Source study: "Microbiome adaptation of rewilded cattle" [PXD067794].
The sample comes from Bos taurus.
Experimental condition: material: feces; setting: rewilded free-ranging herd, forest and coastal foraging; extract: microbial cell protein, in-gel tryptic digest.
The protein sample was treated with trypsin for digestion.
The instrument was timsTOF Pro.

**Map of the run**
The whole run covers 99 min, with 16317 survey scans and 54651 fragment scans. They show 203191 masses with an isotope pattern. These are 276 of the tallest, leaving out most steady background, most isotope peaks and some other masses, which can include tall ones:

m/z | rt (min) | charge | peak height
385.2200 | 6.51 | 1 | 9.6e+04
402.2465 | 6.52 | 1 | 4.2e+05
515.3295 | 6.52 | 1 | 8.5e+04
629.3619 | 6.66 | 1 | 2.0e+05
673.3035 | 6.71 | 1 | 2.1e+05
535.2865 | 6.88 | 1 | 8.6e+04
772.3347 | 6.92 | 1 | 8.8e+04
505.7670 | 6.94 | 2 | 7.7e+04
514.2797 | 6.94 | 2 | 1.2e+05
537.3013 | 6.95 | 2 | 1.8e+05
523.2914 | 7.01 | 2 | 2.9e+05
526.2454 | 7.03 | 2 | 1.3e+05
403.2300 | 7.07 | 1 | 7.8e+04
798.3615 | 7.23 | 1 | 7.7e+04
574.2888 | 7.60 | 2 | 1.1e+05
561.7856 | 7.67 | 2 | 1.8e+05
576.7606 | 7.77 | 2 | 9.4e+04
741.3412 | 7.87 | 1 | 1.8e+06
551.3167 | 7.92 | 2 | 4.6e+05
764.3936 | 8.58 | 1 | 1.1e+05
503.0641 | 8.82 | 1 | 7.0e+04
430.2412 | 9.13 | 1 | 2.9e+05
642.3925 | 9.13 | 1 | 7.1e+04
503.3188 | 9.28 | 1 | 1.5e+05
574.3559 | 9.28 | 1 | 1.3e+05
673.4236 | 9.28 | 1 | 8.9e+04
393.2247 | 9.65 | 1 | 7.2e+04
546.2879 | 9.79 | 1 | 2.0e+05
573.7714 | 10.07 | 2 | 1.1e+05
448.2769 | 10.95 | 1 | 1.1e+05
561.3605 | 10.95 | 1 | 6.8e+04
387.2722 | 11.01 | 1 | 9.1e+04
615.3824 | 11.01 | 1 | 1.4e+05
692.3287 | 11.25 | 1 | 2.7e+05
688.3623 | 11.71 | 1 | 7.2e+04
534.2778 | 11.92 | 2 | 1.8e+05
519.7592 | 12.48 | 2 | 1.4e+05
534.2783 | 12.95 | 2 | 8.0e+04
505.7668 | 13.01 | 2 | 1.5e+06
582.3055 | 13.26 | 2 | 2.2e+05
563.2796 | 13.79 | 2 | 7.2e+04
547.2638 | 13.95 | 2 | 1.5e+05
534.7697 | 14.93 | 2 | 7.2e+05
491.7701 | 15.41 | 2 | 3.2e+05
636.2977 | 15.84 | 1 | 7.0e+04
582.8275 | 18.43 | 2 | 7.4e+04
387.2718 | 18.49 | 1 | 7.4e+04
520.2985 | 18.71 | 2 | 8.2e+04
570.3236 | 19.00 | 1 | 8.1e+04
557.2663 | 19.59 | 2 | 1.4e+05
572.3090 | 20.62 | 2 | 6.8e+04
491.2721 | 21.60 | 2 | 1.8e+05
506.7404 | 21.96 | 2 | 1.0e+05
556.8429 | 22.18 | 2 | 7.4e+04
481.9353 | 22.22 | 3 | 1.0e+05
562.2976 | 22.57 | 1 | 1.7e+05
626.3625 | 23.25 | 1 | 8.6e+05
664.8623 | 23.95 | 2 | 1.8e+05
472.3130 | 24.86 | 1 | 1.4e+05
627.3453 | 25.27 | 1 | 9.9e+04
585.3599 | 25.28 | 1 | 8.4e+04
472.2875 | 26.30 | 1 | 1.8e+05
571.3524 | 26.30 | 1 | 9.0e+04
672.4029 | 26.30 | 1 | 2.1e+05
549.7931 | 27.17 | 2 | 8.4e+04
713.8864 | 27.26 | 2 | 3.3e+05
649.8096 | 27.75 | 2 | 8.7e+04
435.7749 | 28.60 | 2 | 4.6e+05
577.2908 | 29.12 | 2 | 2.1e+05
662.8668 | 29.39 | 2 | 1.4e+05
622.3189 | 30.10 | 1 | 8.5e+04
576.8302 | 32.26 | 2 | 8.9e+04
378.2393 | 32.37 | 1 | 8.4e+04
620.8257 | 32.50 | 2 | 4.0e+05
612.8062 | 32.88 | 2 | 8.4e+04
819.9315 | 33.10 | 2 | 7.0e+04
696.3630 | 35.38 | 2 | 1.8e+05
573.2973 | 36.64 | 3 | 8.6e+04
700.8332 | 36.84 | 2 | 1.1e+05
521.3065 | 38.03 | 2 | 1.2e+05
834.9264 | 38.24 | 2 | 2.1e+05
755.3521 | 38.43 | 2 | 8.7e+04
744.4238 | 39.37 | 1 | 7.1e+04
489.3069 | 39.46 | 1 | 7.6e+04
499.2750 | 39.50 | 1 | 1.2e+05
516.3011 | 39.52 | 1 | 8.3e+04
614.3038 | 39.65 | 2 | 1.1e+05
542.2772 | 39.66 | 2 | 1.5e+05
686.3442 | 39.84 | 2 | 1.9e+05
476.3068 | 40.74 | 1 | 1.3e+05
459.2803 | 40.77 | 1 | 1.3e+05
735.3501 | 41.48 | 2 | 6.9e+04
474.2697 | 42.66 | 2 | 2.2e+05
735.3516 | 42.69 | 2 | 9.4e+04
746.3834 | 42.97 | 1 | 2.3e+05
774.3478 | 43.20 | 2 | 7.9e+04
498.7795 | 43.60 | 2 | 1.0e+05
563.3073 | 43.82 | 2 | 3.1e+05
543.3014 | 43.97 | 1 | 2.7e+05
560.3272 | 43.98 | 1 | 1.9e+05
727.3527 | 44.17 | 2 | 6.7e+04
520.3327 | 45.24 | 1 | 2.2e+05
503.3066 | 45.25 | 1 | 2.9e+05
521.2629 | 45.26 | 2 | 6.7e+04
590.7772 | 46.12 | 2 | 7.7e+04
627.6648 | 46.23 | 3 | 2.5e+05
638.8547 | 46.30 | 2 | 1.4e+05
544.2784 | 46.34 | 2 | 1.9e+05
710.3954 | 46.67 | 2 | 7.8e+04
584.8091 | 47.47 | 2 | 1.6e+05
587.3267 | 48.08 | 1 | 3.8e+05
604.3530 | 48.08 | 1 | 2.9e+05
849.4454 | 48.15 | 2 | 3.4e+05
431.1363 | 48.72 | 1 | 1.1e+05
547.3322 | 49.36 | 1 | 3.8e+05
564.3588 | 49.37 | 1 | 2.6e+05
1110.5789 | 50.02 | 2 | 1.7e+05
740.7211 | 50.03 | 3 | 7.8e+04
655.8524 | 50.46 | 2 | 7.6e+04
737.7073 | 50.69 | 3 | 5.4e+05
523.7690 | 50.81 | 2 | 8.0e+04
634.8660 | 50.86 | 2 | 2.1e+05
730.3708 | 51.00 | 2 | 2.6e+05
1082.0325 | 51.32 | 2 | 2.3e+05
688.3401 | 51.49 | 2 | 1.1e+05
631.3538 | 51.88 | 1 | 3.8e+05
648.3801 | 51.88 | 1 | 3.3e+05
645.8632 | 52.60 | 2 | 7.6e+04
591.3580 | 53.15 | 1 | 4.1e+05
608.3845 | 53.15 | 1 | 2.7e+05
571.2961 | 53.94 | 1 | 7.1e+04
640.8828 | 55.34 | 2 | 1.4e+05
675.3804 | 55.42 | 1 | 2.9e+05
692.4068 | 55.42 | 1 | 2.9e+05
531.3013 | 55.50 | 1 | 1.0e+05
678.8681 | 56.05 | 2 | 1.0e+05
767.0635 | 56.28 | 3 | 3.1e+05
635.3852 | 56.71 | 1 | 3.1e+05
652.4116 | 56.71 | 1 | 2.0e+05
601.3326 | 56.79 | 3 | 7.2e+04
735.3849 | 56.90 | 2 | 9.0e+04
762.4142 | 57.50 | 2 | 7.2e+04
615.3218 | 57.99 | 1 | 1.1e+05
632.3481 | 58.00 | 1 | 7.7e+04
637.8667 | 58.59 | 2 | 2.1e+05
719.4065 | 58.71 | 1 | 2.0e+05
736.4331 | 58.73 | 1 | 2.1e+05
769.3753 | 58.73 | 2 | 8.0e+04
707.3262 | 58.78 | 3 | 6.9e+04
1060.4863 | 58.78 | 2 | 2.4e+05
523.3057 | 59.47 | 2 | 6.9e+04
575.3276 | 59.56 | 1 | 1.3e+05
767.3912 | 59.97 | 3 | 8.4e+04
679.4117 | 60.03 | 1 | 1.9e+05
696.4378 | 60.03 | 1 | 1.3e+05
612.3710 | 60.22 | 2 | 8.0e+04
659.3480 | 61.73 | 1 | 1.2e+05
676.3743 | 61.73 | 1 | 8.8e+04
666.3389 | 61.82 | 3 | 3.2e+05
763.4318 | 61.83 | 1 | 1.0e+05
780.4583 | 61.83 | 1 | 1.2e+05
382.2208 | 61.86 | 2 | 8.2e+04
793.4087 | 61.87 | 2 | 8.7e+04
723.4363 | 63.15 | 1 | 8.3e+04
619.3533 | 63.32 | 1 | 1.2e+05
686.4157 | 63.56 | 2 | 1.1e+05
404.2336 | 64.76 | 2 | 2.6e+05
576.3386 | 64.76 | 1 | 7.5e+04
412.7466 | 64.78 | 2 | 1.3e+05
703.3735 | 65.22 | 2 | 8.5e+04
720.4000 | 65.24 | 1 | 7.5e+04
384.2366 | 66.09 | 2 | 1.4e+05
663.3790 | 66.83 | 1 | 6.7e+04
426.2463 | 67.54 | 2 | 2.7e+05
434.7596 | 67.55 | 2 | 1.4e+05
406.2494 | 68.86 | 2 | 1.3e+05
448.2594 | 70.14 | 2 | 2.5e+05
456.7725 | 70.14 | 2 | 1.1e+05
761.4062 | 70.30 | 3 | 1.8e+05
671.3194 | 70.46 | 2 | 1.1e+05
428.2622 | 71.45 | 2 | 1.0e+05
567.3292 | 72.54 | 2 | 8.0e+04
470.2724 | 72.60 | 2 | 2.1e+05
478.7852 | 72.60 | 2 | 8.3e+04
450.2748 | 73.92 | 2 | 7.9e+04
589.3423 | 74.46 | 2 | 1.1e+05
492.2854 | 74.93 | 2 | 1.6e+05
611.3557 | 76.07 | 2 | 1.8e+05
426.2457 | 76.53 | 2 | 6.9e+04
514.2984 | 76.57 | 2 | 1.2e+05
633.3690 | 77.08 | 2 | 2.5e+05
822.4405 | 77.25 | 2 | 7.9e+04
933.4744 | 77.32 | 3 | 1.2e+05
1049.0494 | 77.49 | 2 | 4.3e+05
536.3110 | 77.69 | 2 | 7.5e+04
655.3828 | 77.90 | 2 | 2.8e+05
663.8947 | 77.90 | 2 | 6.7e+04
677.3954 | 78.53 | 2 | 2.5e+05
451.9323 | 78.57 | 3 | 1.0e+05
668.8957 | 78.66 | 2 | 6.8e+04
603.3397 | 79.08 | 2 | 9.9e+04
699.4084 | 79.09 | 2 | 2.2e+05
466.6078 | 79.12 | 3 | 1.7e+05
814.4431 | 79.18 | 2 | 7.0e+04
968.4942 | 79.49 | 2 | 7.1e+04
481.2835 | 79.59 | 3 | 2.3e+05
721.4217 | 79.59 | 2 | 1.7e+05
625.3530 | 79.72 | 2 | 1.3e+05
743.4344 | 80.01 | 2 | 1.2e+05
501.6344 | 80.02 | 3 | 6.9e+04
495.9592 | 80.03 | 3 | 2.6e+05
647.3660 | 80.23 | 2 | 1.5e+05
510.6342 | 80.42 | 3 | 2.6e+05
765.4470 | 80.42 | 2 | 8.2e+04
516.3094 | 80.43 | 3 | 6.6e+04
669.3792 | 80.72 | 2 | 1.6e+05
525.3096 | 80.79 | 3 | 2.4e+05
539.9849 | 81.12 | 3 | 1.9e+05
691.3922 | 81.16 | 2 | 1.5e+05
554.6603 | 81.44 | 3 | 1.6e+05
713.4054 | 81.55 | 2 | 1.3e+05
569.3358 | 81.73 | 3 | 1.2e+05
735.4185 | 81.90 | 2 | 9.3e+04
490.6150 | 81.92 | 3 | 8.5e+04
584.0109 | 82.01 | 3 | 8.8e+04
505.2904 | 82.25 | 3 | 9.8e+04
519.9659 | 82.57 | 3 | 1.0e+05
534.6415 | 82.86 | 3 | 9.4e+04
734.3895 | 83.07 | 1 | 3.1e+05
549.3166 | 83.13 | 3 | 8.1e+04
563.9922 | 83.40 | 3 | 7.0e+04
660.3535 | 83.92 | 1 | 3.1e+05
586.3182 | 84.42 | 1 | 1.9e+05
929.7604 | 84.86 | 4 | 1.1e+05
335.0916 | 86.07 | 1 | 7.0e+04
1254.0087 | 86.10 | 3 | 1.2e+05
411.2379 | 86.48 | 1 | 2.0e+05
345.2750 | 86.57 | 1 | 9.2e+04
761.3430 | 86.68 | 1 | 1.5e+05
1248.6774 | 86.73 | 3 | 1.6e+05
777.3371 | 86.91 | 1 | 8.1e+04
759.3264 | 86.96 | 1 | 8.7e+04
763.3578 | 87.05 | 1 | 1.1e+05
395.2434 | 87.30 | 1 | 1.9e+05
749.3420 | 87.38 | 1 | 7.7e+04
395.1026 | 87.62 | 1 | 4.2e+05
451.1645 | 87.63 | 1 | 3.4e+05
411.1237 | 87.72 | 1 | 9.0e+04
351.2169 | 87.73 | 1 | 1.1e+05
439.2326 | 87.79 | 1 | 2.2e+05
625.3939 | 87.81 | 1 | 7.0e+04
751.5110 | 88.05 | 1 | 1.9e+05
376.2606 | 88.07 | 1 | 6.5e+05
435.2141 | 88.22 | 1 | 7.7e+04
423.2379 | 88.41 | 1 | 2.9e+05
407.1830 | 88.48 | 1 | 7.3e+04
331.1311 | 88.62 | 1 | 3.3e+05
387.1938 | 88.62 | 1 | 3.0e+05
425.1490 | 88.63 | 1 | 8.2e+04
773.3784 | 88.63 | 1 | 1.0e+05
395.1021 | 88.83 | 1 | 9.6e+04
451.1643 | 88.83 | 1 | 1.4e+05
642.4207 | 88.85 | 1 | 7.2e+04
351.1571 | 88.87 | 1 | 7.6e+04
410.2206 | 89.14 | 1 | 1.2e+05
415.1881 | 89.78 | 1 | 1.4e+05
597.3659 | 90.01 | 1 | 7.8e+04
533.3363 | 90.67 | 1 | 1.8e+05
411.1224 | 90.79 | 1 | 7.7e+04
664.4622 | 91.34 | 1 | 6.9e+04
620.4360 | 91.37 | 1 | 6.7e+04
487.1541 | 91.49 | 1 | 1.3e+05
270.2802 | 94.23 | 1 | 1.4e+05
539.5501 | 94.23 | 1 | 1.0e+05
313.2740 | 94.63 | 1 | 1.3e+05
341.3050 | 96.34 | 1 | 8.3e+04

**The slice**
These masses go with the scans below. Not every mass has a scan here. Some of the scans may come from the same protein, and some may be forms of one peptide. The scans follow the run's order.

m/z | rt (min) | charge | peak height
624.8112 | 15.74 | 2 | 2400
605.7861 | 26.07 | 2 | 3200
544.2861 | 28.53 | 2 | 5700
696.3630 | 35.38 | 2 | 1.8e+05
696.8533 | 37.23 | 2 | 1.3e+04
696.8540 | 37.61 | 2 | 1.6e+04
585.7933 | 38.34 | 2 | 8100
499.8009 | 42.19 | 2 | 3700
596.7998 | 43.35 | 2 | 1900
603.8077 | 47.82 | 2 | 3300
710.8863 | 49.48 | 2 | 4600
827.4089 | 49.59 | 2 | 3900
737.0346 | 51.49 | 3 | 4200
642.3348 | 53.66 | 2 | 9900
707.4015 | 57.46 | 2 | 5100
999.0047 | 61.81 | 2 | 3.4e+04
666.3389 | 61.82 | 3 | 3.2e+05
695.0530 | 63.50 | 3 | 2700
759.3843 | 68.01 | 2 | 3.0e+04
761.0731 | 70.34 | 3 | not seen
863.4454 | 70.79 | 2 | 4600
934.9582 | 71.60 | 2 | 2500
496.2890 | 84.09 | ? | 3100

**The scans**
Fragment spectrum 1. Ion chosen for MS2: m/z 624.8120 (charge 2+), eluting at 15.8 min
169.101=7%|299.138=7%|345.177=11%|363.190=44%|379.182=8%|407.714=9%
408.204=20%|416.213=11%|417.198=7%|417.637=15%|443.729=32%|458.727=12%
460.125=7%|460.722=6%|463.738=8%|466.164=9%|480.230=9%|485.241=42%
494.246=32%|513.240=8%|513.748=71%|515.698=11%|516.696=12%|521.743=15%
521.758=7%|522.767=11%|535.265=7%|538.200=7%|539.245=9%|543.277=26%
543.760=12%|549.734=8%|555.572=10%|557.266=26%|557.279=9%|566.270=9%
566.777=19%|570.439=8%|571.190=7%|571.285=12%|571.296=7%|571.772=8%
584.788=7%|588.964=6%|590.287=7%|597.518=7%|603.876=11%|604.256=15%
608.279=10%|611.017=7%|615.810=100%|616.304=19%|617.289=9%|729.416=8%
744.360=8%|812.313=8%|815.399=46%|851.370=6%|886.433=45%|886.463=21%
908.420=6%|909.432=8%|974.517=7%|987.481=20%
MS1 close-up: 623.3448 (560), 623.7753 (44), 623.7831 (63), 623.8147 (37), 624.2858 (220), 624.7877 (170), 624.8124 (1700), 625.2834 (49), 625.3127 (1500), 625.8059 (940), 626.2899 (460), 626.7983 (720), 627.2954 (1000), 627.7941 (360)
Call: RGTGGVDTAATGSV (65%)
From: Creatine kinase U-type, mitochondrial (CKMT1, Q9TTK8), if the peptide is right
Assigned peaks:
  363.190 y4
  744.360 b8
  815.399 b9 +A
  408.204 b9++
  886.433 b10 +A
  443.729 b10++
  987.481 b11 +T
  494.246 b11++
  522.767 b12++ +G
  566.270 b13++ +S
  345.177 y4-H2O
  416.213 y5-H2O
  485.241 b11-H2O++
  513.748 b12-H2O++
  557.266 b13-H2O++
  615.810 prec-H2O++
  616.304 prec-NH3++

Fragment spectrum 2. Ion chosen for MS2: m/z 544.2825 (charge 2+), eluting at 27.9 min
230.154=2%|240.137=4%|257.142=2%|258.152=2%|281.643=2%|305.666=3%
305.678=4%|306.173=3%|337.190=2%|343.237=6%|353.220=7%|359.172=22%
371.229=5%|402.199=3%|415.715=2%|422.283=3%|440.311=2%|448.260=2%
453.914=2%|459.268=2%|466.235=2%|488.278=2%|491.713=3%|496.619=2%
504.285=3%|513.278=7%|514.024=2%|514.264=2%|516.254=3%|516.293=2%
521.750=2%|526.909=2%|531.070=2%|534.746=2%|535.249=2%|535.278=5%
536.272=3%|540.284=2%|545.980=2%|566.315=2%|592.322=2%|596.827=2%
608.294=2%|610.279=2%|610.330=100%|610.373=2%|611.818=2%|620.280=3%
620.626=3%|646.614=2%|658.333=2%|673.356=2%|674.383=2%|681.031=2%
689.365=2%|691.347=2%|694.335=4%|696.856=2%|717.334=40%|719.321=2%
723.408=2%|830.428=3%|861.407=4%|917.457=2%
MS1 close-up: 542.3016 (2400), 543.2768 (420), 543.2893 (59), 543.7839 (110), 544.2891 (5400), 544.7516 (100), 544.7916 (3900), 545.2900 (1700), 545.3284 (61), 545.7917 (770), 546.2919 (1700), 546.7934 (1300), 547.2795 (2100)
Call: GLSLPP(ox)AC(cam)TR (35%)
From: Creatine kinase U-type, mitochondrial (CKMT1, Q9TTK8), if the peptide is right
Assigned peaks:
  620.280 y5
  717.334 y6 +P
  359.172 y6++
  830.428 y7 +L
  415.715 y7++
  917.457 y8 +S
  371.229 b4
  258.152 y2-H2O
  240.137 b3-H2O
  353.220 b4-H2O
  230.154 a3
  343.237 a4
  535.278 prec-H2O++

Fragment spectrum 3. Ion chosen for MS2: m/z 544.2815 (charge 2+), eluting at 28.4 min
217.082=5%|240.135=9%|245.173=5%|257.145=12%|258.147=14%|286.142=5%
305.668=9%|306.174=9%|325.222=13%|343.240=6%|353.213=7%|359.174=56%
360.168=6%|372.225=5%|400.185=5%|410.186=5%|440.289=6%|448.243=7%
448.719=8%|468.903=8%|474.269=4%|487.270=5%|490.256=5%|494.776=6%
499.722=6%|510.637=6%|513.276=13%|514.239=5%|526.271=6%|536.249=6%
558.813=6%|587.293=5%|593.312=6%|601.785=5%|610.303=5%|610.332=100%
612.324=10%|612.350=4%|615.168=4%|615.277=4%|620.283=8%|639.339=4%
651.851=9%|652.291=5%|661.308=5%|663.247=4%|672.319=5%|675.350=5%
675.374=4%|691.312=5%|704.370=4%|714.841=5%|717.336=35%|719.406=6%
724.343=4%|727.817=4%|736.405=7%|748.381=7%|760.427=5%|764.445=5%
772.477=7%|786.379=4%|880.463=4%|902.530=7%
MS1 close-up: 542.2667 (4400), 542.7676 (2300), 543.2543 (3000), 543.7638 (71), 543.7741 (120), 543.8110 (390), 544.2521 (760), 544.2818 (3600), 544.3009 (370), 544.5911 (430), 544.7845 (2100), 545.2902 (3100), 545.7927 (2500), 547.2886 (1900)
Call: GLSLPP(ox)AC(cam)TR (35%)
From: Creatine kinase U-type, mitochondrial (CKMT1, Q9TTK8), if the peptide is right
Assigned peaks:
  620.283 y5
  717.336 y6 +P
  359.174 y6++
  258.147 b3 +GLS
  240.135 b3-H2O
  353.213 b4-H2O

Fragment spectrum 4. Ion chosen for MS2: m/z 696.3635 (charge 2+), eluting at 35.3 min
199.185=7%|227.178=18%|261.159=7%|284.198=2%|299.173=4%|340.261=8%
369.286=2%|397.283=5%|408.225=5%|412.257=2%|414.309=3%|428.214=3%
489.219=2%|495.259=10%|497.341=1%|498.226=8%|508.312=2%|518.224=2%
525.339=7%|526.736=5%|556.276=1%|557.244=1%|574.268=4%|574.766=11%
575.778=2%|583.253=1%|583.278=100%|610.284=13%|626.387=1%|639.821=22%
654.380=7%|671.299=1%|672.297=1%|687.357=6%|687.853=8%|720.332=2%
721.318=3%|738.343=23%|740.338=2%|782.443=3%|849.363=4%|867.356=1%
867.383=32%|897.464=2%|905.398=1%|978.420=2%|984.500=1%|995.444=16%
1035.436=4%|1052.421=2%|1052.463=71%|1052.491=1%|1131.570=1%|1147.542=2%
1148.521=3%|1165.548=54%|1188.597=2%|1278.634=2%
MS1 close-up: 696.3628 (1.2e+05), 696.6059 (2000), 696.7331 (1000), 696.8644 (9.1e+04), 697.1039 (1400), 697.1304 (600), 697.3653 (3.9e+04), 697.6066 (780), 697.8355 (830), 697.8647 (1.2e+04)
Call: IILGQEQDSFGGK (99%)
From: Mucosal pentraxin (MPTX, Q3T166)
Assigned peaks:
  261.159 y3 +GGK
  408.225 y4 +F
  495.259 y5 +S
  610.284 y6 +D
  738.343 y7 +Q
  867.383 y8 +E
  995.444 y9 +Q
  498.226 y9++
  1052.463 y10 +G
  526.736 y10++
  1165.548 y11 +L
  583.278 y11++
  1278.634 y12 +I
  639.821 y12++
  227.178 b2 +II
  340.261 b3 +L
  397.283 b4 +G
  525.339 b5 +Q
  654.380 b6 +E
  782.443 b7 +Q
  897.464 b8 +D
  984.500 b9 +S
  1131.570 b10 +F
  1188.597 b11 +G
  720.332 y7-H2O
  721.318 y7-NH3
  978.420 y9-NH3
  489.219 y9-H2O++
  1035.436 y10-NH3
  518.224 y10-NH3++
  1147.542 y11-H2O
  1148.521 y11-NH3
  574.268 y11-H2O++
  574.766 y11-NH3++
  508.312 b5-NH3
  369.286 a4
  626.387 a6
  687.357 prec-H2O++
  687.853 prec-NH3++
  284.198 internal ILG
  299.173 internal LGQ
  412.257 internal ILGQ
  428.214 internal LGQE

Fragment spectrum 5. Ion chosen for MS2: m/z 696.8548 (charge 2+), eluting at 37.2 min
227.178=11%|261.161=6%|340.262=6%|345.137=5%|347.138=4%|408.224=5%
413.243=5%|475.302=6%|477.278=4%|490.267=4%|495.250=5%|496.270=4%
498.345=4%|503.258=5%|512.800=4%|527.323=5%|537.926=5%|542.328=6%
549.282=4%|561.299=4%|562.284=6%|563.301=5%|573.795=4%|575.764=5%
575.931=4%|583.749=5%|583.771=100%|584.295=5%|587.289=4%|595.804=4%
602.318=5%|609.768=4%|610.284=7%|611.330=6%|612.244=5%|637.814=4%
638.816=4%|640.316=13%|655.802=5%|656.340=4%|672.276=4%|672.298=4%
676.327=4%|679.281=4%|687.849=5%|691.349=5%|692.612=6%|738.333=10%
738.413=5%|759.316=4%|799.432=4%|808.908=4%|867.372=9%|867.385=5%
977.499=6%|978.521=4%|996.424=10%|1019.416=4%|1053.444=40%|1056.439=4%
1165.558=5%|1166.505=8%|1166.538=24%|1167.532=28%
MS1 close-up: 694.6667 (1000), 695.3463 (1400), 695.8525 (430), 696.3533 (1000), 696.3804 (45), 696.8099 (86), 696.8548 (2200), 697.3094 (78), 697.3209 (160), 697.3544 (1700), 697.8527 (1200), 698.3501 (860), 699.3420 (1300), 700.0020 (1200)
Against scan 4, the neutral mass is about 0.98 Da heavier. Recurring here: that scan's b2, b3, y3, y4, y5, y6, y7 and y8. Moved by the same mass, divided by the ion's charge: scan 4's y9 to 996.424, y10 to 1053.444, y11 to 1166.538, y11++ to 583.771, y12++ to 640.316.
Call: IILGQ(deam)EQDSFGGK (99%)
From: Mucosal pentraxin (MPTX, Q3T166)
Assigned peaks:
  261.161 y3 +GGK
  408.224 y4 +F
  495.250 y5 +S
  610.284 y6 +D
  738.333 y7 +Q
  867.385 y8 +E
  996.424 y9 +Q(deam)
  1053.444 y10 +G
  1166.538 y11 +L
  583.771 y11++
  640.316 y12++ +I
  227.178 b2 +II
  340.262 b3 +L
  687.849 prec-H2O++
  413.243 internal ILGQ(deam)
  1167.532 y11 isotope

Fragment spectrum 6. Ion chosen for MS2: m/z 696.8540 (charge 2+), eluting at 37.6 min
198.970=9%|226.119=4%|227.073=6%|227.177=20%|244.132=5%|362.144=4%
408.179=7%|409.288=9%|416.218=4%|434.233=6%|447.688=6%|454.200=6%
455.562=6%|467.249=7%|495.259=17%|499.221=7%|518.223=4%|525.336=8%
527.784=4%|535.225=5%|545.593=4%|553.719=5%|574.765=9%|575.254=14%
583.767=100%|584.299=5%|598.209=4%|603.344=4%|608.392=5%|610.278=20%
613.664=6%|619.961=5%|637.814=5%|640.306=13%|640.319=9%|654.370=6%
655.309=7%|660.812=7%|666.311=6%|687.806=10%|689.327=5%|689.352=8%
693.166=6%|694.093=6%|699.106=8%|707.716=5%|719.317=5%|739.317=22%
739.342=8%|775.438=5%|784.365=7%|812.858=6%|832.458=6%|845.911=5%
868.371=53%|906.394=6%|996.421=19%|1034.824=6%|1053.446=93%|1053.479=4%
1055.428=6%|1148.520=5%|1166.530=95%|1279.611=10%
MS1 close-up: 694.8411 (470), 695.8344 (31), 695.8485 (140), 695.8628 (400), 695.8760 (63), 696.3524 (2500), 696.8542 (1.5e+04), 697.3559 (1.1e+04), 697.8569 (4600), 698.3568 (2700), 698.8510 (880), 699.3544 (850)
The same precursor as scan 5 and at about the same time. A modification may sit on another residue here, which would move the fragments between the two sites. Shared peaks include scan 5's b2, y5, y6, y9, y10, y11, y11++ and y12++.
Call: IILGQEQ(deam)DSFGGK (99%)
From: Mucosal pentraxin (MPTX, Q3T166)
Assigned peaks:
  495.259 y5
  610.278 y6 +D
  739.317 y7 +Q(deam)
  868.371 y8 +E
  996.421 y9 +Q
  1053.446 y10 +G
  1166.530 y11 +L
  583.767 y11++
  1279.611 y12 +I
  640.306 y12++
  227.177 b2 +II
  525.336 b5 +LGQ
  654.370 b6 +E
  244.132 y3-NH3
  518.223 y10-H2O++
  1148.520 y11-H2O
  574.765 y11-H2O++
  575.254 y11-NH3++

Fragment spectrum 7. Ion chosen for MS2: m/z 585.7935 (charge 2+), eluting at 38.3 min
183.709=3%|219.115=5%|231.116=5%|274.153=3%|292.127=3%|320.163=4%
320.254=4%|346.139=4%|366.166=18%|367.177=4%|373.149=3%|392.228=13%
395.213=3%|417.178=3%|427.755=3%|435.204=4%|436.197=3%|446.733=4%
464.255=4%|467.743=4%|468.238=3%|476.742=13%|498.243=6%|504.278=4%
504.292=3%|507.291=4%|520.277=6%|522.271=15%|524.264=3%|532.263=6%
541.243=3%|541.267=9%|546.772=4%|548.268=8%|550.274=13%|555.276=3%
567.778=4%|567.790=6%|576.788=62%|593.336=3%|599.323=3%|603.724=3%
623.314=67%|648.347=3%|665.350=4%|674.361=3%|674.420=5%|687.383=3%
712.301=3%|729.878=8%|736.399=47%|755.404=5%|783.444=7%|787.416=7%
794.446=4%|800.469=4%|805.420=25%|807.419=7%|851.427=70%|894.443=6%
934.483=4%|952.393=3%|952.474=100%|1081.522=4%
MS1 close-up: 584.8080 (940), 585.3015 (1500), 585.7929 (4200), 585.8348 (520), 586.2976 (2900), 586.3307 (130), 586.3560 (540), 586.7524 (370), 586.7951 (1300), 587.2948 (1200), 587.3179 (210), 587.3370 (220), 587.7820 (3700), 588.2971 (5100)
Call: AFTDLTRPYS (99%)
From: Mucosal pentraxin (MPTX, Q3T166)
Assigned peaks:
  366.166 y3 +PYS
  522.271 y4 +R
  623.314 y5 +T
  736.399 y6 +L
  851.427 y7 +D
  952.474 y8 +T
  476.742 y8++
  550.274 y9++ +F
  219.115 b2 +AF
  320.163 b3 +T
  548.268 b5 +DL
  805.420 b7 +TR
  1081.522 y9-H2O
  541.267 y9-H2O++
  417.178 b4-H2O
  787.416 b7-H2O
  524.264 b9-H2O++
  520.277 a5
  576.788 prec-H2O++

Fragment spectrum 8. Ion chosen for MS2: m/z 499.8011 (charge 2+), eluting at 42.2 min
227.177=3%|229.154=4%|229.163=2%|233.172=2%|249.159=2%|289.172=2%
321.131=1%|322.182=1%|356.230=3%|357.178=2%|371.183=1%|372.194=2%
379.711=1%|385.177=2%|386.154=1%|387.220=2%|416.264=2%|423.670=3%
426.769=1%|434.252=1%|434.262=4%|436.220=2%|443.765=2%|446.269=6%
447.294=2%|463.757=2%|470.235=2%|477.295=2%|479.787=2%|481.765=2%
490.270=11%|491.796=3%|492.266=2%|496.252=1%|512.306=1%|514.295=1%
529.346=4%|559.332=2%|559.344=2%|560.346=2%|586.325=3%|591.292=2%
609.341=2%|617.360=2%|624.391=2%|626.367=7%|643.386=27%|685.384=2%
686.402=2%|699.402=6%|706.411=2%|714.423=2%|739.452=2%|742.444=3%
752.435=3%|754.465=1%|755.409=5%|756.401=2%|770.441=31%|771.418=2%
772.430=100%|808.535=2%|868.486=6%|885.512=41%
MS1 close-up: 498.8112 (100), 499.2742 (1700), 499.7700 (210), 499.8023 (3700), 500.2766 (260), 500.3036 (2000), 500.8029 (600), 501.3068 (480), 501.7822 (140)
Call: ILENLRLQ (99%)
From: Creatine kinase U-type, mitochondrial (CKMT1, Q9TTK8) (or a close relative)
Assigned peaks:
  416.264 y3 +RLQ
  529.346 y4 +L
  643.386 y5 +N
  772.430 y6 +E
  885.512 y7 +L
  227.177 b2 +IL
  739.452 b6
  426.769 b7++ +L
  626.367 y5-NH3
  755.409 y6-NH3
  868.486 y7-NH3
  434.252 y7-H2O++
  357.178 internal LEN

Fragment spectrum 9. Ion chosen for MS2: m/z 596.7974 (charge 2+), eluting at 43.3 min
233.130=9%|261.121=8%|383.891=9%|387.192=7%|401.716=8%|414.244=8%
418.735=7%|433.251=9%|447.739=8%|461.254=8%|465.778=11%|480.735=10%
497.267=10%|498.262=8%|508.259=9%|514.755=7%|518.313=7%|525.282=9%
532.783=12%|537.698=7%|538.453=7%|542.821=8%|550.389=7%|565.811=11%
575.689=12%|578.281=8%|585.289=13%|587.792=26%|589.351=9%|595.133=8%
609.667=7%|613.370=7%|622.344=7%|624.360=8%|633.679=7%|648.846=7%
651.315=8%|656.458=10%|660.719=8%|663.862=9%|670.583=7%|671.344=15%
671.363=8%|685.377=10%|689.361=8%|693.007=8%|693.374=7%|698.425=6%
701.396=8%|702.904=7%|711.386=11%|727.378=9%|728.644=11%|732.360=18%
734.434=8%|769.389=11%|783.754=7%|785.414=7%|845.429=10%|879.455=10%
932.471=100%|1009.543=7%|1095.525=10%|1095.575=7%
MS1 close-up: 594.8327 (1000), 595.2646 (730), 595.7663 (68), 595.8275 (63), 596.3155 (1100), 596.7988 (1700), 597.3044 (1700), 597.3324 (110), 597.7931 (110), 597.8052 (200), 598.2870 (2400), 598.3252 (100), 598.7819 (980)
Call: PYSLFSYSTK (99%)
From: Mucosal pentraxin (MPTX, Q3T166)
Assigned peaks:
  498.262 y4
  585.289 y5 +S
  732.360 y6 +F
  845.429 y7 +L
  932.471 y8 +S
  1095.525 y9 +Y
  261.121 b2 +PY
  233.130 a2
  587.792 prec-H2O++

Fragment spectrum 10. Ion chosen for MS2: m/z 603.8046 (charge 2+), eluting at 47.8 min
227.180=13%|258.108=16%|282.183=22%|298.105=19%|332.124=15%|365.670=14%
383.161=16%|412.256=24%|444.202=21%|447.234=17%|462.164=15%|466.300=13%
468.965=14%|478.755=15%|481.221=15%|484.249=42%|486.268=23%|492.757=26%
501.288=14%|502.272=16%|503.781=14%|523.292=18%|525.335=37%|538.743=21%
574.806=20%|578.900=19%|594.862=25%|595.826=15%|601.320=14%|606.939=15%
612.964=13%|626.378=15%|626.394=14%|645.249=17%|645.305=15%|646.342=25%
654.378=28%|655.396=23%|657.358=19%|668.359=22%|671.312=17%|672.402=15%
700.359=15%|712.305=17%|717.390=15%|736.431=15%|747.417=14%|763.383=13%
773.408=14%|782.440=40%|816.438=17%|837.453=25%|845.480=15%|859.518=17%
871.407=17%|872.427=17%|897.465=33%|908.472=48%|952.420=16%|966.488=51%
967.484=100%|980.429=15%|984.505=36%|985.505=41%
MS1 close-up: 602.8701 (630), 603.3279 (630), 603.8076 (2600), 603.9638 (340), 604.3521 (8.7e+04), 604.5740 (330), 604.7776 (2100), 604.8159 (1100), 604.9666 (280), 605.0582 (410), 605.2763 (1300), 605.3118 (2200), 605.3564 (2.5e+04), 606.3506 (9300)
Compared with scan 4, this peptide measures about 185.12 Da lighter. The peaks in common include scan 4's b5, b6, b7, b8 and b9. Shifted by that mass: that scan's y11 to 980.429 (y9 here).
Call: IILGQEQDSFG (99%)
From: Mucosal pentraxin (MPTX, Q3T166)
Assigned peaks:
  980.429 y9
  525.335 b5
  654.378 b6 +E
  782.440 b7 +Q
  897.465 b8 +D
  984.505 b9 +S
  966.488 b9-H2O
  967.484 b9-NH3
  412.256 internal ILGQ
  985.505 b9 isotope

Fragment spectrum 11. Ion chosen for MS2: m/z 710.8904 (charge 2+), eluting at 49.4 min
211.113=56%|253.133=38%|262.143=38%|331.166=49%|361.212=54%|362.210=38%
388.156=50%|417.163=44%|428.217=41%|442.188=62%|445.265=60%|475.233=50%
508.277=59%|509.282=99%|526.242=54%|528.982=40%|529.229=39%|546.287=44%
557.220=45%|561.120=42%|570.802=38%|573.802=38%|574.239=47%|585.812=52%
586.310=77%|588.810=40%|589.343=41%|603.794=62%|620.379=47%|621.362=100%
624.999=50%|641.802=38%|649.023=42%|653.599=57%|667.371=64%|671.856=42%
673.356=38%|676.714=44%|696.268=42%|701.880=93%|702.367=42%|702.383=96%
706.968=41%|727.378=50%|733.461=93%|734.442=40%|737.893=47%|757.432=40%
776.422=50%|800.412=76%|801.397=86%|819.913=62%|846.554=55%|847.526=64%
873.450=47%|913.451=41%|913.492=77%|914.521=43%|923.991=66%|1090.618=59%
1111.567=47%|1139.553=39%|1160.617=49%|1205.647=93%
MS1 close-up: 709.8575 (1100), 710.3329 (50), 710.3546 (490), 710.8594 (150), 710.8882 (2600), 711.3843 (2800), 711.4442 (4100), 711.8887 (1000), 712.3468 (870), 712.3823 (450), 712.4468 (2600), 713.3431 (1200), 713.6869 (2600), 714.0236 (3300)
Call: SKDNELLLFVN(deam)K (85%)
From: Mucosal pentraxin (MPTX, Q3T166)
Assigned peaks:
  262.143 y2 +N(deam)K
  361.212 y3 +V
  508.277 y4 +F
  621.362 y5 +L
  734.442 y6 +L
  847.526 y7 +L
  1090.618 y9 +NE
  1205.647 y10 +D
  667.371 y11++ +K
  331.166 b3 +SKD
  574.239 b5 +NE
  800.412 b7 +LL
  913.492 b8 +L
  557.220 b5-NH3
  701.880 prec-H2O++
  702.367 prec-NH3++
  702.383 prec-H2O++ isotope

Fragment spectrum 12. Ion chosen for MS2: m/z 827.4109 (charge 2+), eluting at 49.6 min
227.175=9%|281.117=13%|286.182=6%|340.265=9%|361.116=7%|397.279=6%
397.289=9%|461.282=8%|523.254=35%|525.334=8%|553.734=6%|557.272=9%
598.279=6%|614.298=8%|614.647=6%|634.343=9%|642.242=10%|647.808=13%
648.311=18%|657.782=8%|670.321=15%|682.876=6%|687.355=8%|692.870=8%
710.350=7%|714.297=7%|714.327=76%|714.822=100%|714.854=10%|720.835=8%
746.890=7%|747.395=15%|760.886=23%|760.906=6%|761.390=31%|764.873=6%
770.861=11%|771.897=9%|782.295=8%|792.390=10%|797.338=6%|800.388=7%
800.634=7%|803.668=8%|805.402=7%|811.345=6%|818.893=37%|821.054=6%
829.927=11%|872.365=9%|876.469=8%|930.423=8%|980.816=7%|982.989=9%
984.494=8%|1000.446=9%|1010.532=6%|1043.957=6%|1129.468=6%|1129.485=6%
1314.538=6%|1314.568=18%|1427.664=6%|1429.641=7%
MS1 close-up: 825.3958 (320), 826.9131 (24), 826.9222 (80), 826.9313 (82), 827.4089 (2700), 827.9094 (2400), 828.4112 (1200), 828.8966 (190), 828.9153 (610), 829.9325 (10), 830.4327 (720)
Relative to scan 4, the neutral mass is about 262.09 Da heavier. Shared peaks include that scan's b2, b3, b4, b5 and b9. Shifted by that mass: that scan's y3 to 523.254 (y5 here), y4 to 670.321 (y6 here), y6 to 872.365 (y8 here), y7 to 1000.446 (y9 here), y8 to 1129.485 (y10 here).
Call: IILGQEQDSFGGKFD (99%)
From: Mucosal pentraxin (MPTX, Q3T166)
Assigned peaks:
  281.117 y2 +FD
  523.254 y5 +GGK
  670.321 y6 +F
  872.365 y8 +DS
  1000.446 y9 +Q
  1129.485 y10 +E
  1314.568 y12 +GQ
  657.782 y12++
  1427.664 y13 +L
  714.327 y13++
  770.861 y14++ +I
  227.175 b2 +II
  340.265 b3 +L
  397.279 b4 +G
  525.334 b5 +Q
  984.494 b9
  687.355 b13++
  760.886 b14++ +F
  818.893 prec-NH3++
  761.390 b14++ isotope

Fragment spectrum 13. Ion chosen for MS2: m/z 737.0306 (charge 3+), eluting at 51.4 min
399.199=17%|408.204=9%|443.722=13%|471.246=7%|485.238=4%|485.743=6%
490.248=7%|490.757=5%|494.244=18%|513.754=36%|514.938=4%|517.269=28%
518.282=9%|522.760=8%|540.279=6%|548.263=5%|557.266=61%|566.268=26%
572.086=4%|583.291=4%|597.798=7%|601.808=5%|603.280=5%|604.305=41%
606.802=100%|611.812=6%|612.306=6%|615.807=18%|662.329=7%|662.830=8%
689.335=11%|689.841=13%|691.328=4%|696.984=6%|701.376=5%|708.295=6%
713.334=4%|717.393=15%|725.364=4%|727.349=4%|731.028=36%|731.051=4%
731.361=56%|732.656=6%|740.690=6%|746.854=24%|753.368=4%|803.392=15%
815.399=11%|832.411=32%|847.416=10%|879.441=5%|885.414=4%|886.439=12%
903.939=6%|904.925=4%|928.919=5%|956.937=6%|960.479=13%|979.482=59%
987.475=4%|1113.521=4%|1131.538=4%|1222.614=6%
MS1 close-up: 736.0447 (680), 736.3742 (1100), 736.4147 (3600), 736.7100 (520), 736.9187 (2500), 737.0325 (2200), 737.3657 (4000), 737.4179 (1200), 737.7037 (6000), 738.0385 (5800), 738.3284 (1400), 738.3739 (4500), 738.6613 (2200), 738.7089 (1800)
Call: RGTGGVDTAATGSVFDISNLDR (99%)
From: Creatine kinase U-type, mitochondrial (CKMT1, Q9TTK8)
Assigned peaks:
  517.269 y4
  604.305 y5 +S
  717.393 y6 +I
  832.411 y7 +D
  979.482 y8 +F
  490.248 y8++
  583.291 y10++ +SV
  1222.614 y11 +G
  611.812 y11++
  662.329 y12++ +T
  815.399 b9
  408.204 b9++
  886.439 b10 +A
  443.722 b10++
  987.475 b11 +T
  494.244 b11++
  522.760 b12++ +G
  1131.538 b13 +S
  566.268 b13++
  615.807 b14++ +V
  689.335 b15++ +F
  746.854 b16++ +D
  803.392 b17++ +I
  903.939 b19++ +SN
  960.479 b20++ +L
  727.349 b8-NH3
  399.199 b9-H2O++
  485.238 b11-H2O++
  485.743 b11-NH3++
  513.754 b12-H2O++
  1113.521 b13-H2O
  557.266 b13-H2O++
  606.802 b14-H2O++
  731.028 prec-H2O+++
  731.361 prec-NH3+++
  662.830 y12++ isotope
  689.841 b15++ isotope

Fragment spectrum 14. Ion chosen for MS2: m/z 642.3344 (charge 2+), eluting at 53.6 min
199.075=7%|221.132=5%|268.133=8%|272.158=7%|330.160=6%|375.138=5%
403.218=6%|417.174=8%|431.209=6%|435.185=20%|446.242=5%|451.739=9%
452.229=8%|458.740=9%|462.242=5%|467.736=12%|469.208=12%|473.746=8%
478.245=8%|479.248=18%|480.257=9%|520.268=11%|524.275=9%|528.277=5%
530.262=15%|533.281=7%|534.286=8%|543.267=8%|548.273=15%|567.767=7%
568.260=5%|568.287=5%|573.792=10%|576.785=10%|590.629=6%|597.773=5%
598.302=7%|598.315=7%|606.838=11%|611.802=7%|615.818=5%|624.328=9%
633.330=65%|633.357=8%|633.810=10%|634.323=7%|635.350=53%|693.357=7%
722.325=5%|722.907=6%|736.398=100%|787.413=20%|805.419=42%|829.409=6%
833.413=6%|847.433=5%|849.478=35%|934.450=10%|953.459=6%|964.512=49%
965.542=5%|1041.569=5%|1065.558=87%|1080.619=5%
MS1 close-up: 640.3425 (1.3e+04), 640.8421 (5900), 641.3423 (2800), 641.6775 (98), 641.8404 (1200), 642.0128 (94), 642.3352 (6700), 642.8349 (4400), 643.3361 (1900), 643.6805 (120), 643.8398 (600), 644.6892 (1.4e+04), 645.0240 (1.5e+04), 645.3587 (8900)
Against scan 7, the neutral mass is about 113.08 Da heavier. Recurring here: scan 7's b5 and b7. Moved by the same mass: scan 7's y3 to 479.248 (y4 here), y4 to 635.350 (y5 here), y5 to 736.398 (y6 here), y6 to 849.478 (y7 here), y7 to 964.512 (y8 here).
Call: AFTDLTRPYSL (99%)
From: Mucosal pentraxin (MPTX, Q3T166)
Assigned peaks:
  479.248 y4
  635.350 y5 +R
  736.398 y6 +T
  849.478 y7 +L
  964.512 y8 +D
  1065.558 y9 +T
  435.185 b4
  548.273 b5 +L
  805.419 b7 +TR
  403.218 b7++
  451.739 b8++ +P
  533.281 b9++ +Y
  576.785 b10++ +S
  473.746 y8-H2O++
  598.302 y10-NH3++
  417.174 b4-H2O
  530.262 b5-H2O
  787.413 b7-H2O
  524.275 b9-H2O++
  633.330 prec-H2O++
  633.810 prec-NH3++

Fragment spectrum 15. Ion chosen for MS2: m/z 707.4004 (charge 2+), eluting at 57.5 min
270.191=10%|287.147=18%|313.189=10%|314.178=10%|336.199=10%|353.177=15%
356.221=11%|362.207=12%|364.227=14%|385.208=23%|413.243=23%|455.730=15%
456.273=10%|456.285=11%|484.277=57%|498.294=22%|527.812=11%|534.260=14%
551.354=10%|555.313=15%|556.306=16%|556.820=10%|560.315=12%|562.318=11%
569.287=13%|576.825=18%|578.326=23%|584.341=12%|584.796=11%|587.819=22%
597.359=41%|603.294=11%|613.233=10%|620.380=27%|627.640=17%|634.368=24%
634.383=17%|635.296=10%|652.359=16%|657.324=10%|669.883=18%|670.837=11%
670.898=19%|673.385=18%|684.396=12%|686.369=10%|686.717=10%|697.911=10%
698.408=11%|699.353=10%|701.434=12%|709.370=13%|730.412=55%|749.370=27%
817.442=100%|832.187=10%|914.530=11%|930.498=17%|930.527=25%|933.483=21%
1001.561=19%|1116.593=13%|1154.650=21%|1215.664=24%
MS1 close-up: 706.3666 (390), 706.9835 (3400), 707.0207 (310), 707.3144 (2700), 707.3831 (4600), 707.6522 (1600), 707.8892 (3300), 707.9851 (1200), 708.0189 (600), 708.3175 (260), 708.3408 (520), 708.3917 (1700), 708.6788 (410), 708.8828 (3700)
Call: VVVDALSGLKGDLAG (99%)
From: Creatine kinase U-type, mitochondrial (CKMT1, Q9TTK8)
Assigned peaks:
  560.315 y6
  673.385 y7 +L
  730.412 y8 +G
  817.442 y9 +S
  930.527 y10 +L
  1001.561 y11 +A
  1116.593 y12 +D
  1215.664 y13 +V
  413.243 b4
  484.277 b5 +A
  597.359 b6 +L
  684.396 b7 +S
  1154.650 b12
  634.368 b13++ +L
  669.883 b14++ +A
  456.285 a5
  698.408 prec-H2O++
  385.208 internal VVDA

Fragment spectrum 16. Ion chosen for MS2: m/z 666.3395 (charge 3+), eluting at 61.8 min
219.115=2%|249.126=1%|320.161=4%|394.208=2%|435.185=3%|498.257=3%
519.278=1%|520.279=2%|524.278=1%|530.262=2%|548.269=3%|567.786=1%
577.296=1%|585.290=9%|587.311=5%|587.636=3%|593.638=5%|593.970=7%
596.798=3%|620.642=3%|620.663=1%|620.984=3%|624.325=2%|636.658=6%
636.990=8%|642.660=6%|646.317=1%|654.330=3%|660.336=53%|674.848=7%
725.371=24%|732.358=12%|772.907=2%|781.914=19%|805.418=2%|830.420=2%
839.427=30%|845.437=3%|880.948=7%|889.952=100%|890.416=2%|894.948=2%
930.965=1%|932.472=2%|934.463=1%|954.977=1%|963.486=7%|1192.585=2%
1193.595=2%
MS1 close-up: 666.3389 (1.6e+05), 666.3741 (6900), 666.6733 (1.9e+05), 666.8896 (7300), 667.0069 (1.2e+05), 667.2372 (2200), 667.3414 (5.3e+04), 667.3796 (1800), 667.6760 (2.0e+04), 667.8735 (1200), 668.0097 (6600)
Relative to scan 14, this peptide measures about 713.34 Da heavier. Recurring here: scan 14's b4, b5 and b7. Shifted by that mass: scan 14's y4 to 1192.585 (y10 here).
Call: AFTDLTRPYSLFSYSTK (99%)
From: Mucosal pentraxin (MPTX, Q3T166)
Assigned peaks:
  498.257 y4
  585.290 y5 +S
  732.358 y6 +F
  845.437 y7 +L
  932.472 y8 +S
  1192.585 y10 +PY
  596.798 y10++
  674.848 y11++ +R
  725.371 y12++ +T
  781.914 y13++ +L
  839.427 y14++ +D
  889.952 y15++ +T
  593.638 y15+++
  963.486 y16++ +F
  642.660 y16+++
  219.115 b2 +AF
  320.161 b3 +T
  435.185 b4 +D
  548.269 b5 +L
  805.418 b7 +TR
  772.907 y13-H2O++
  830.420 y14-H2O++
  880.948 y15-H2O++
  954.977 y16-NH3++
  530.262 b5-H2O
  394.208 b7-H2O++
  567.786 b10-H2O++
  624.325 b11-H2O++
  520.279 a5
  660.336 prec-H2O+++
  249.126 internal FT
  593.970 y15+++ isotope
  1193.595 y10 isotope

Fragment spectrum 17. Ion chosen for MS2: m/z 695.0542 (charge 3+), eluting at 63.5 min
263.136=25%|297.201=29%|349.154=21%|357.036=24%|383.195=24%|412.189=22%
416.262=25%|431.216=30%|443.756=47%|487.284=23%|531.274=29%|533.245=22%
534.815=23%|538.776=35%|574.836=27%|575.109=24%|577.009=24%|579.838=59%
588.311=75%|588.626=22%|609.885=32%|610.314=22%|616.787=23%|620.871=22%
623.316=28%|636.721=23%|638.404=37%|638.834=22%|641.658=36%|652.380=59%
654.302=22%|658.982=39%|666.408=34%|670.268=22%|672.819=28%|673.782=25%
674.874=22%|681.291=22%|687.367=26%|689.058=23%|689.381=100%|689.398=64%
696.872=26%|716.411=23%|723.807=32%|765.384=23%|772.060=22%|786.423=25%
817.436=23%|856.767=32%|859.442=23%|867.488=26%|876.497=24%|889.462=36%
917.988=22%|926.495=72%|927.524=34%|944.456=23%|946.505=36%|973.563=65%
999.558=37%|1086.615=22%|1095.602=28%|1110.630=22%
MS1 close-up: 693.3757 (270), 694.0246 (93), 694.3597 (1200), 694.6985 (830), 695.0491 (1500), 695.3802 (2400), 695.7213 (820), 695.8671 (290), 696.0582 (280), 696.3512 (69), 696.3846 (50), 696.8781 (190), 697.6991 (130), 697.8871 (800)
Call: EVERVVVDALSGLKGDLAGR (90%)
From: Creatine kinase U-type, mitochondrial (CKMT1, Q9TTK8)
Assigned peaks:
  416.262 y4
  588.311 y6 +GD
  716.411 y7 +K
  443.756 y9++ +GL
  487.284 y10++ +S
  1086.615 y11 +L
  926.495 b8
  1110.630 b10 +AL
  534.815 y11-H2O++
  917.988 b18-NH3++
  946.505 b19-NH3++
  689.058 prec-H2O+++
  689.381 prec-NH3+++

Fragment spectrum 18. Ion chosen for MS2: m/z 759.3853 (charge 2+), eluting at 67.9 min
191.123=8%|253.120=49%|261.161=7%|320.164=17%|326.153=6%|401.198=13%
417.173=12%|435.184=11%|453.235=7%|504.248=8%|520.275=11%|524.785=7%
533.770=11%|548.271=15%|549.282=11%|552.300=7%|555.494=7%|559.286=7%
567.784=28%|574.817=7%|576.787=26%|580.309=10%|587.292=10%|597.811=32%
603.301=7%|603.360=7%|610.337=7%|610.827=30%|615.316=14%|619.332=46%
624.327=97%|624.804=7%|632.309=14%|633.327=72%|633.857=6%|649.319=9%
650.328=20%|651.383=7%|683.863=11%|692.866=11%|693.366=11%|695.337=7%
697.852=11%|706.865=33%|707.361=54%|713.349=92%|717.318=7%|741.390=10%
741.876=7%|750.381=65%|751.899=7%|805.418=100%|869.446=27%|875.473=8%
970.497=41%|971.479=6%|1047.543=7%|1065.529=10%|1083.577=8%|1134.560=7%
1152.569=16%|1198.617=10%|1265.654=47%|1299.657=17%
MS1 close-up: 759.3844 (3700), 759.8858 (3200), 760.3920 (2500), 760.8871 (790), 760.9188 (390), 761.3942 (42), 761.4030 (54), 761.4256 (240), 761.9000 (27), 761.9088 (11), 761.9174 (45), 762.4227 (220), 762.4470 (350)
Against scan 14, the neutral mass is about 234.10 Da heavier. Shared peaks include scan 14's b4, b5, b7 and b10++. Shifted by that mass: that scan's y4 to 713.349 (y6 here), y5 to 869.446 (y7 here), y6 to 970.497 (y8 here), y7 to 1083.577 (y9 here), y8 to 1198.617 (y10 here).
Call: AFTDLTRPYSLFS (99%)
From: Mucosal pentraxin (MPTX, Q3T166)
Assigned peaks:
  253.120 y2 +FS
  453.235 y4 +SL
  713.349 y6 +PY
  869.446 y7 +R
  970.497 y8 +T
  1083.577 y9 +L
  1198.617 y10 +D
  1299.657 y11 +T
  650.328 y11++
  320.164 b3 +AFT
  435.184 b4 +D
  548.271 b5 +L
  649.319 b6 +T
  805.418 b7 +R
  1065.529 b9 +PY
  1152.569 b10 +S
  576.787 b10++
  1265.654 b11 +L
  633.327 b11++
  706.865 b12++ +F
  695.337 y6-H2O
  417.173 b4-H2O
  1134.560 b10-H2O
  567.784 b10-H2O++
  624.327 b11-H2O++
  697.852 b12-H2O++
  520.275 a5
  750.381 prec-H2O++
  261.161 internal LF
  707.361 b12++ isotope

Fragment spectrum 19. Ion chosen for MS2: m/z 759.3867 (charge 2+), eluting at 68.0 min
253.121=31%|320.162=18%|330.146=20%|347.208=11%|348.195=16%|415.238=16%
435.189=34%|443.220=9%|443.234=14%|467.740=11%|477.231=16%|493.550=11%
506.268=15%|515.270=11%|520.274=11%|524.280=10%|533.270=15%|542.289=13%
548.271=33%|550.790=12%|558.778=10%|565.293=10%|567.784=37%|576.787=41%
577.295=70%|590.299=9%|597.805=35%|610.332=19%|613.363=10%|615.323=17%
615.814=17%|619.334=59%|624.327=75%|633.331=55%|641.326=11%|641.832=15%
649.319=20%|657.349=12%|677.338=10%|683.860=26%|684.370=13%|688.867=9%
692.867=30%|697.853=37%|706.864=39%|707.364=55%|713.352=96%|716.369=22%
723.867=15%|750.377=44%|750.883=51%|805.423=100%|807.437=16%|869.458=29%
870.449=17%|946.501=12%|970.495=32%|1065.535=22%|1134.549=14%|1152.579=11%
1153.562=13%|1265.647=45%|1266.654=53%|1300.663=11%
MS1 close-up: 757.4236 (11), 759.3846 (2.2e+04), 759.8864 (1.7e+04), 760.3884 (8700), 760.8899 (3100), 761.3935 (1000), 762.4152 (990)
Same precursor as scan 18 and at about the same time. The peaks in common include scan 18's b10++, b11, b11++, b12++, y2, y6, y7 and y8.
Call: AFTDLTRPYSLFS (99%)
From: Mucosal pentraxin (MPTX, Q3T166)
Assigned peaks:
  253.121 y2 +FS
  713.352 y6
  869.458 y7 +R
  970.495 y8 +T
  542.289 y9++ +L
  723.867 y12++ +FTD
  320.162 b3 +AFT
  435.189 b4 +D
  548.271 b5 +L
  649.319 b6 +T
  805.423 b7 +R
  1065.535 b9 +PY
  533.270 b9++
  1152.579 b10 +S
  576.787 b10++
  1265.647 b11 +L
  633.331 b11++
  706.864 b12++ +F
  348.195 y3-H2O
  477.231 y8-NH3++
  641.326 y11-H2O++
  443.234 b8-NH3++
  1134.549 b10-H2O
  567.784 b10-H2O++
  624.327 b11-H2O++
  697.853 b12-H2O++
  520.274 a5
  750.377 prec-H2O++
  750.883 prec-NH3++
  641.832 y11-H2O++ isotope
  707.364 b12++ isotope
  1266.654 b11 isotope

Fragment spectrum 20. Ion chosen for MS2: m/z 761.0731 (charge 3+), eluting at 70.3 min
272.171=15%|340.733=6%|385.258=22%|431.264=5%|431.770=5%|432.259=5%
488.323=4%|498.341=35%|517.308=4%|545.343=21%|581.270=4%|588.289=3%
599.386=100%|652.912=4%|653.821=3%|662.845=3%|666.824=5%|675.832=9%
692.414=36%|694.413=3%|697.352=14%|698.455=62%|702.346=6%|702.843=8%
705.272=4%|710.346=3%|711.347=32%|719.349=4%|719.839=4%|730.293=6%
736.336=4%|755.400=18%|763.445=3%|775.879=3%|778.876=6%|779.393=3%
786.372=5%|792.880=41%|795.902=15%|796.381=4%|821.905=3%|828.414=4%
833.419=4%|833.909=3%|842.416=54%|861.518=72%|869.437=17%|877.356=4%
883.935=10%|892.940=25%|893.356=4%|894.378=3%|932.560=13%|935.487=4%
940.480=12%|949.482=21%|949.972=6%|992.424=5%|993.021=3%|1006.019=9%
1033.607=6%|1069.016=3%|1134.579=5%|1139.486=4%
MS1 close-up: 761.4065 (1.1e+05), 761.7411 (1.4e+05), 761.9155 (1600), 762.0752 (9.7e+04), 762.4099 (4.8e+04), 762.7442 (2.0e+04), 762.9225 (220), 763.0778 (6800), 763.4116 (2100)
Call: GKVFIFPEQSDTAYVTLIPR (90%)
From: Mucosal pentraxin (MPTX, Q3T166)
Assigned peaks:
  272.171 y2 +PR
  385.258 y3 +I
  498.341 y4 +L
  599.386 y5 +T
  698.455 y6 +V
  861.518 y7 +Y
  431.264 y7++
  932.560 y8 +A
  1033.607 y9 +T
  517.308 y9++
  432.259 b4
  545.343 b5 +I
  692.414 b6 +F
  340.733 y6-H2O++
  666.824 b12-NH3++
  702.346 b13-NH3++
  833.419 b15-NH3++
  883.935 b16-NH3++
  940.480 b17-NH3++
  755.400 prec-NH3+++
  488.323 internal KVFI
  702.843 b13-NH3++ isotope

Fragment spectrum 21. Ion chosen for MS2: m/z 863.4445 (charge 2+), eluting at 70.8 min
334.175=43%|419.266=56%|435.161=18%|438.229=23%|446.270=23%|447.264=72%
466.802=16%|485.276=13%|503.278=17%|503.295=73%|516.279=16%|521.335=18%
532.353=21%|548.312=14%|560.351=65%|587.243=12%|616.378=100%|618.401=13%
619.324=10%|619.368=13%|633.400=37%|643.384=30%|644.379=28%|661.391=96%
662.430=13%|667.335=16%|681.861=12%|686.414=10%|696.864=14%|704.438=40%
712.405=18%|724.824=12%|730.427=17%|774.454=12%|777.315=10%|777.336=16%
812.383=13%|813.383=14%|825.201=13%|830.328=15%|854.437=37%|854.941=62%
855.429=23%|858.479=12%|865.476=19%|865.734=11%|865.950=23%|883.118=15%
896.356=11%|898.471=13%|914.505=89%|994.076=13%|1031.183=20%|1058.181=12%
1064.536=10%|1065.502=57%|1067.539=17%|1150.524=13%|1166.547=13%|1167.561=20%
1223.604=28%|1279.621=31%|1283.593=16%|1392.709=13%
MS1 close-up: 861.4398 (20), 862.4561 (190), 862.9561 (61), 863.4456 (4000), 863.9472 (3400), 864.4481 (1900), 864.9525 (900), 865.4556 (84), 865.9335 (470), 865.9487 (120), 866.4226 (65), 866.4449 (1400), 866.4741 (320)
Call: LGYILTC(triox)PSNLGTGLR (90%)
From: Creatine kinase U-type, mitochondrial (CKMT1, Q9TTK8) (or a close relative)
Assigned peaks:
  446.270 y4
  503.295 y5 +G
  616.378 y6 +L
  730.427 y7 +N
  914.505 y9 +PS
  1065.502 y10 +C(triox)
  1166.547 y11 +T
  1279.621 y12 +L
  1392.709 y13 +I
  696.864 y13++
  334.175 b3 +LGY
  447.264 b4 +I
  560.351 b5 +L
  661.391 b6 +T
  812.383 b7 +C(triox)
  1223.604 b11
  485.276 y5-H2O
  712.405 y7-H2O
  643.384 b6-H2O
  419.266 a4
  532.353 a5
  633.400 a6
  854.437 prec-H2O++
  854.941 prec-NH3++

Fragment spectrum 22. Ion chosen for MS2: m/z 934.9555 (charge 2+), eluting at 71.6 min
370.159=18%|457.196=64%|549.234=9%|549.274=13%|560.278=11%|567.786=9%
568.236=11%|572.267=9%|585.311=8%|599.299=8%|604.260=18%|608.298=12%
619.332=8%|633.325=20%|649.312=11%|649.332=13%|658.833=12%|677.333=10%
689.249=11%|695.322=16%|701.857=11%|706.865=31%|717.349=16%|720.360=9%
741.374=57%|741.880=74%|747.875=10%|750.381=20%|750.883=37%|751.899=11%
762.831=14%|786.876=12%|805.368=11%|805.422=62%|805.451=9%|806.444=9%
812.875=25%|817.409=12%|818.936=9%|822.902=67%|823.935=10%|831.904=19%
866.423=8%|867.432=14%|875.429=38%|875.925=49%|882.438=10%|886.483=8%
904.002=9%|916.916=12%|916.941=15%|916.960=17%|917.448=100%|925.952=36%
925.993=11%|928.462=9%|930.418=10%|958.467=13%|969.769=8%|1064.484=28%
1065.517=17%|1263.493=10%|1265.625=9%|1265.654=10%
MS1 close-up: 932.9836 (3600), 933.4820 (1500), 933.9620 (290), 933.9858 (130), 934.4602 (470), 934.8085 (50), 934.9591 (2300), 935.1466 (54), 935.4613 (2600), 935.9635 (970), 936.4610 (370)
Relative to scan 16, the neutral mass is about 128.10 Da lighter. The peaks in common include that scan's b7. Moved by the same mass: scan 16's y4 to 370.159 (y3 here), y5 to 457.196 (y4 here), y6 to 604.260 (y5 here), y7 to 717.349 (y6 here), y10 to 1064.484 (y9 here).
Call: AFTDLTRPYSLFSYST (99%)
From: Mucosal pentraxin (MPTX, Q3T166)
Assigned peaks:
  370.159 y3 +YST
  457.196 y4 +S
  604.260 y5 +F
  717.349 y6 +L
  1064.484 y9 +PYS
  649.312 b6
  805.422 b7 +R
  1065.517 b9 +PY
  1265.654 b11 +SL
  633.325 b11++
  706.865 b12++ +F
  750.381 b13++ +S
  831.904 b14++ +Y
  875.429 b15++ +S
  567.786 b10-H2O++
  741.374 b13-H2O++
  741.880 b13-NH3++
  822.902 b14-H2O++
  866.423 b15-H2O++
  925.952 prec-H2O++
  875.925 b15++ isotope

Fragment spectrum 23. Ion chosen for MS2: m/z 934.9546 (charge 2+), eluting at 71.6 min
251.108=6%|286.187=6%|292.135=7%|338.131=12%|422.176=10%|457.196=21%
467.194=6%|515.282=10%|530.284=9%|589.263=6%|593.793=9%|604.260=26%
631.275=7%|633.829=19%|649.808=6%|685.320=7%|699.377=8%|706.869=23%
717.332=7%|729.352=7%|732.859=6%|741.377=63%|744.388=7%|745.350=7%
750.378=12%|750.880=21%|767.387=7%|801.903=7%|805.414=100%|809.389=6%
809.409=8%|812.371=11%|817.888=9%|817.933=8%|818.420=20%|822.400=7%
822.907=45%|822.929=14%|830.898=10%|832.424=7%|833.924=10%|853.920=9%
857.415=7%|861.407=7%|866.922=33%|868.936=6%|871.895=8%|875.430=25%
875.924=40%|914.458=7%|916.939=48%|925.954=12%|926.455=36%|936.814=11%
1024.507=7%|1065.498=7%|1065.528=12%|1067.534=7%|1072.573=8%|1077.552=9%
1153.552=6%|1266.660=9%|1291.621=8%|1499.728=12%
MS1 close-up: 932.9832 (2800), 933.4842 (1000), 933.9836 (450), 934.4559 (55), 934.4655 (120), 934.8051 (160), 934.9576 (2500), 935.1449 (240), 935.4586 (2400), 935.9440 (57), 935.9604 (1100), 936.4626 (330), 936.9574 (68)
Call: AFTDLTRPYSLFSYST (45%)
From: Mucosal pentraxin (MPTX, Q3T166), if the peptide is right
Assigned peaks:
  457.196 y4
  604.260 y5 +F
  717.332 y6 +L
  805.414 b7
  1065.528 b9 +PY
  706.869 b12++ +SLF
  1499.728 b13 +S
  750.378 b13++
  875.430 b15++ +YS
  741.377 b13-H2O++
  822.907 b14-H2O++
  866.922 b15-NH3++
  925.954 prec-H2O++
  926.455 prec-NH3++
  750.880 b13++ isotope

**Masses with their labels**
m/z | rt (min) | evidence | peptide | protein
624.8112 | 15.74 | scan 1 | RGTGGVDTAATGSV (uncertain) | CKMT1, if the peptide is right
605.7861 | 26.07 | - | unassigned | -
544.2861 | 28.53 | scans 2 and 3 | GLSLPP(ox)AC(cam)TR (only a guess) | CKMT1, if the peptide is right
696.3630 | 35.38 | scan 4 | IILGQEQDSFGGK | MPTX
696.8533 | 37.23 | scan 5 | IILGQ(deam)EQDSFGGK | MPTX
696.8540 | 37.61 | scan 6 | IILGQEQ(deam)DSFGGK | MPTX
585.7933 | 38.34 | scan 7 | AFTDLTRPYS | MPTX
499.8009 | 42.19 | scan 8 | ILENLRLQ | CKMT1 (or a close relative)
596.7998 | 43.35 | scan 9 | PYSLFSYSTK | MPTX
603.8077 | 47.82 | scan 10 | IILGQEQDSFG | MPTX
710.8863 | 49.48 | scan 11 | SKDNELLLFVN(deam)K | MPTX
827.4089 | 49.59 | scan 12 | IILGQEQDSFGGKFD | MPTX
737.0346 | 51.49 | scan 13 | RGTGGVDTAATGSVFDISNLDR | CKMT1
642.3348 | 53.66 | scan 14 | AFTDLTRPYSL | MPTX
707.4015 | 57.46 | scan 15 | VVVDALSGLKGDLAG | CKMT1
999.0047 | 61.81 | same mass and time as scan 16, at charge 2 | AFTDLTRPYSLFSYSTK | MPTX
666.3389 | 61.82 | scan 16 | AFTDLTRPYSLFSYSTK | MPTX
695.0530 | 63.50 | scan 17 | EVERVVVDALSGLKGDLAGR | CKMT1
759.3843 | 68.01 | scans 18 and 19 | AFTDLTRPYSLFS | MPTX
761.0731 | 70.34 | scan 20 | GKVFIFPEQSDTAYVTLIPR | MPTX
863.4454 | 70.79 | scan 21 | LGYILTC(triox)PSNLGTGLR | CKMT1 (or a close relative)
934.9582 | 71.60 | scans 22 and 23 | AFTDLTRPYSLFSYST | MPTX
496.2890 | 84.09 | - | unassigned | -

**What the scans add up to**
- Scans 4, 5, 6, 7, 9, 10, 11, 12, 14, 16, 18, 19, 20 and 22: 11 peptides of Mucosal pentraxin (MPTX, Q3T166). These scans cover residues 25-44, 58-86 and 150-164 of its 217 residues. Scan 23 may belong here too.
- Scans 8, 13, 15, 17 and 21: 5 peptides of Creatine kinase U-type, mitochondrial (CKMT1, Q9TTK8). These scans cover residues 186-205, 310-325, 344-351 and 353-374 of its 416 residues. 2 of the peptides could also come from a close relative. Scans 1, 2 and 3 may belong here too.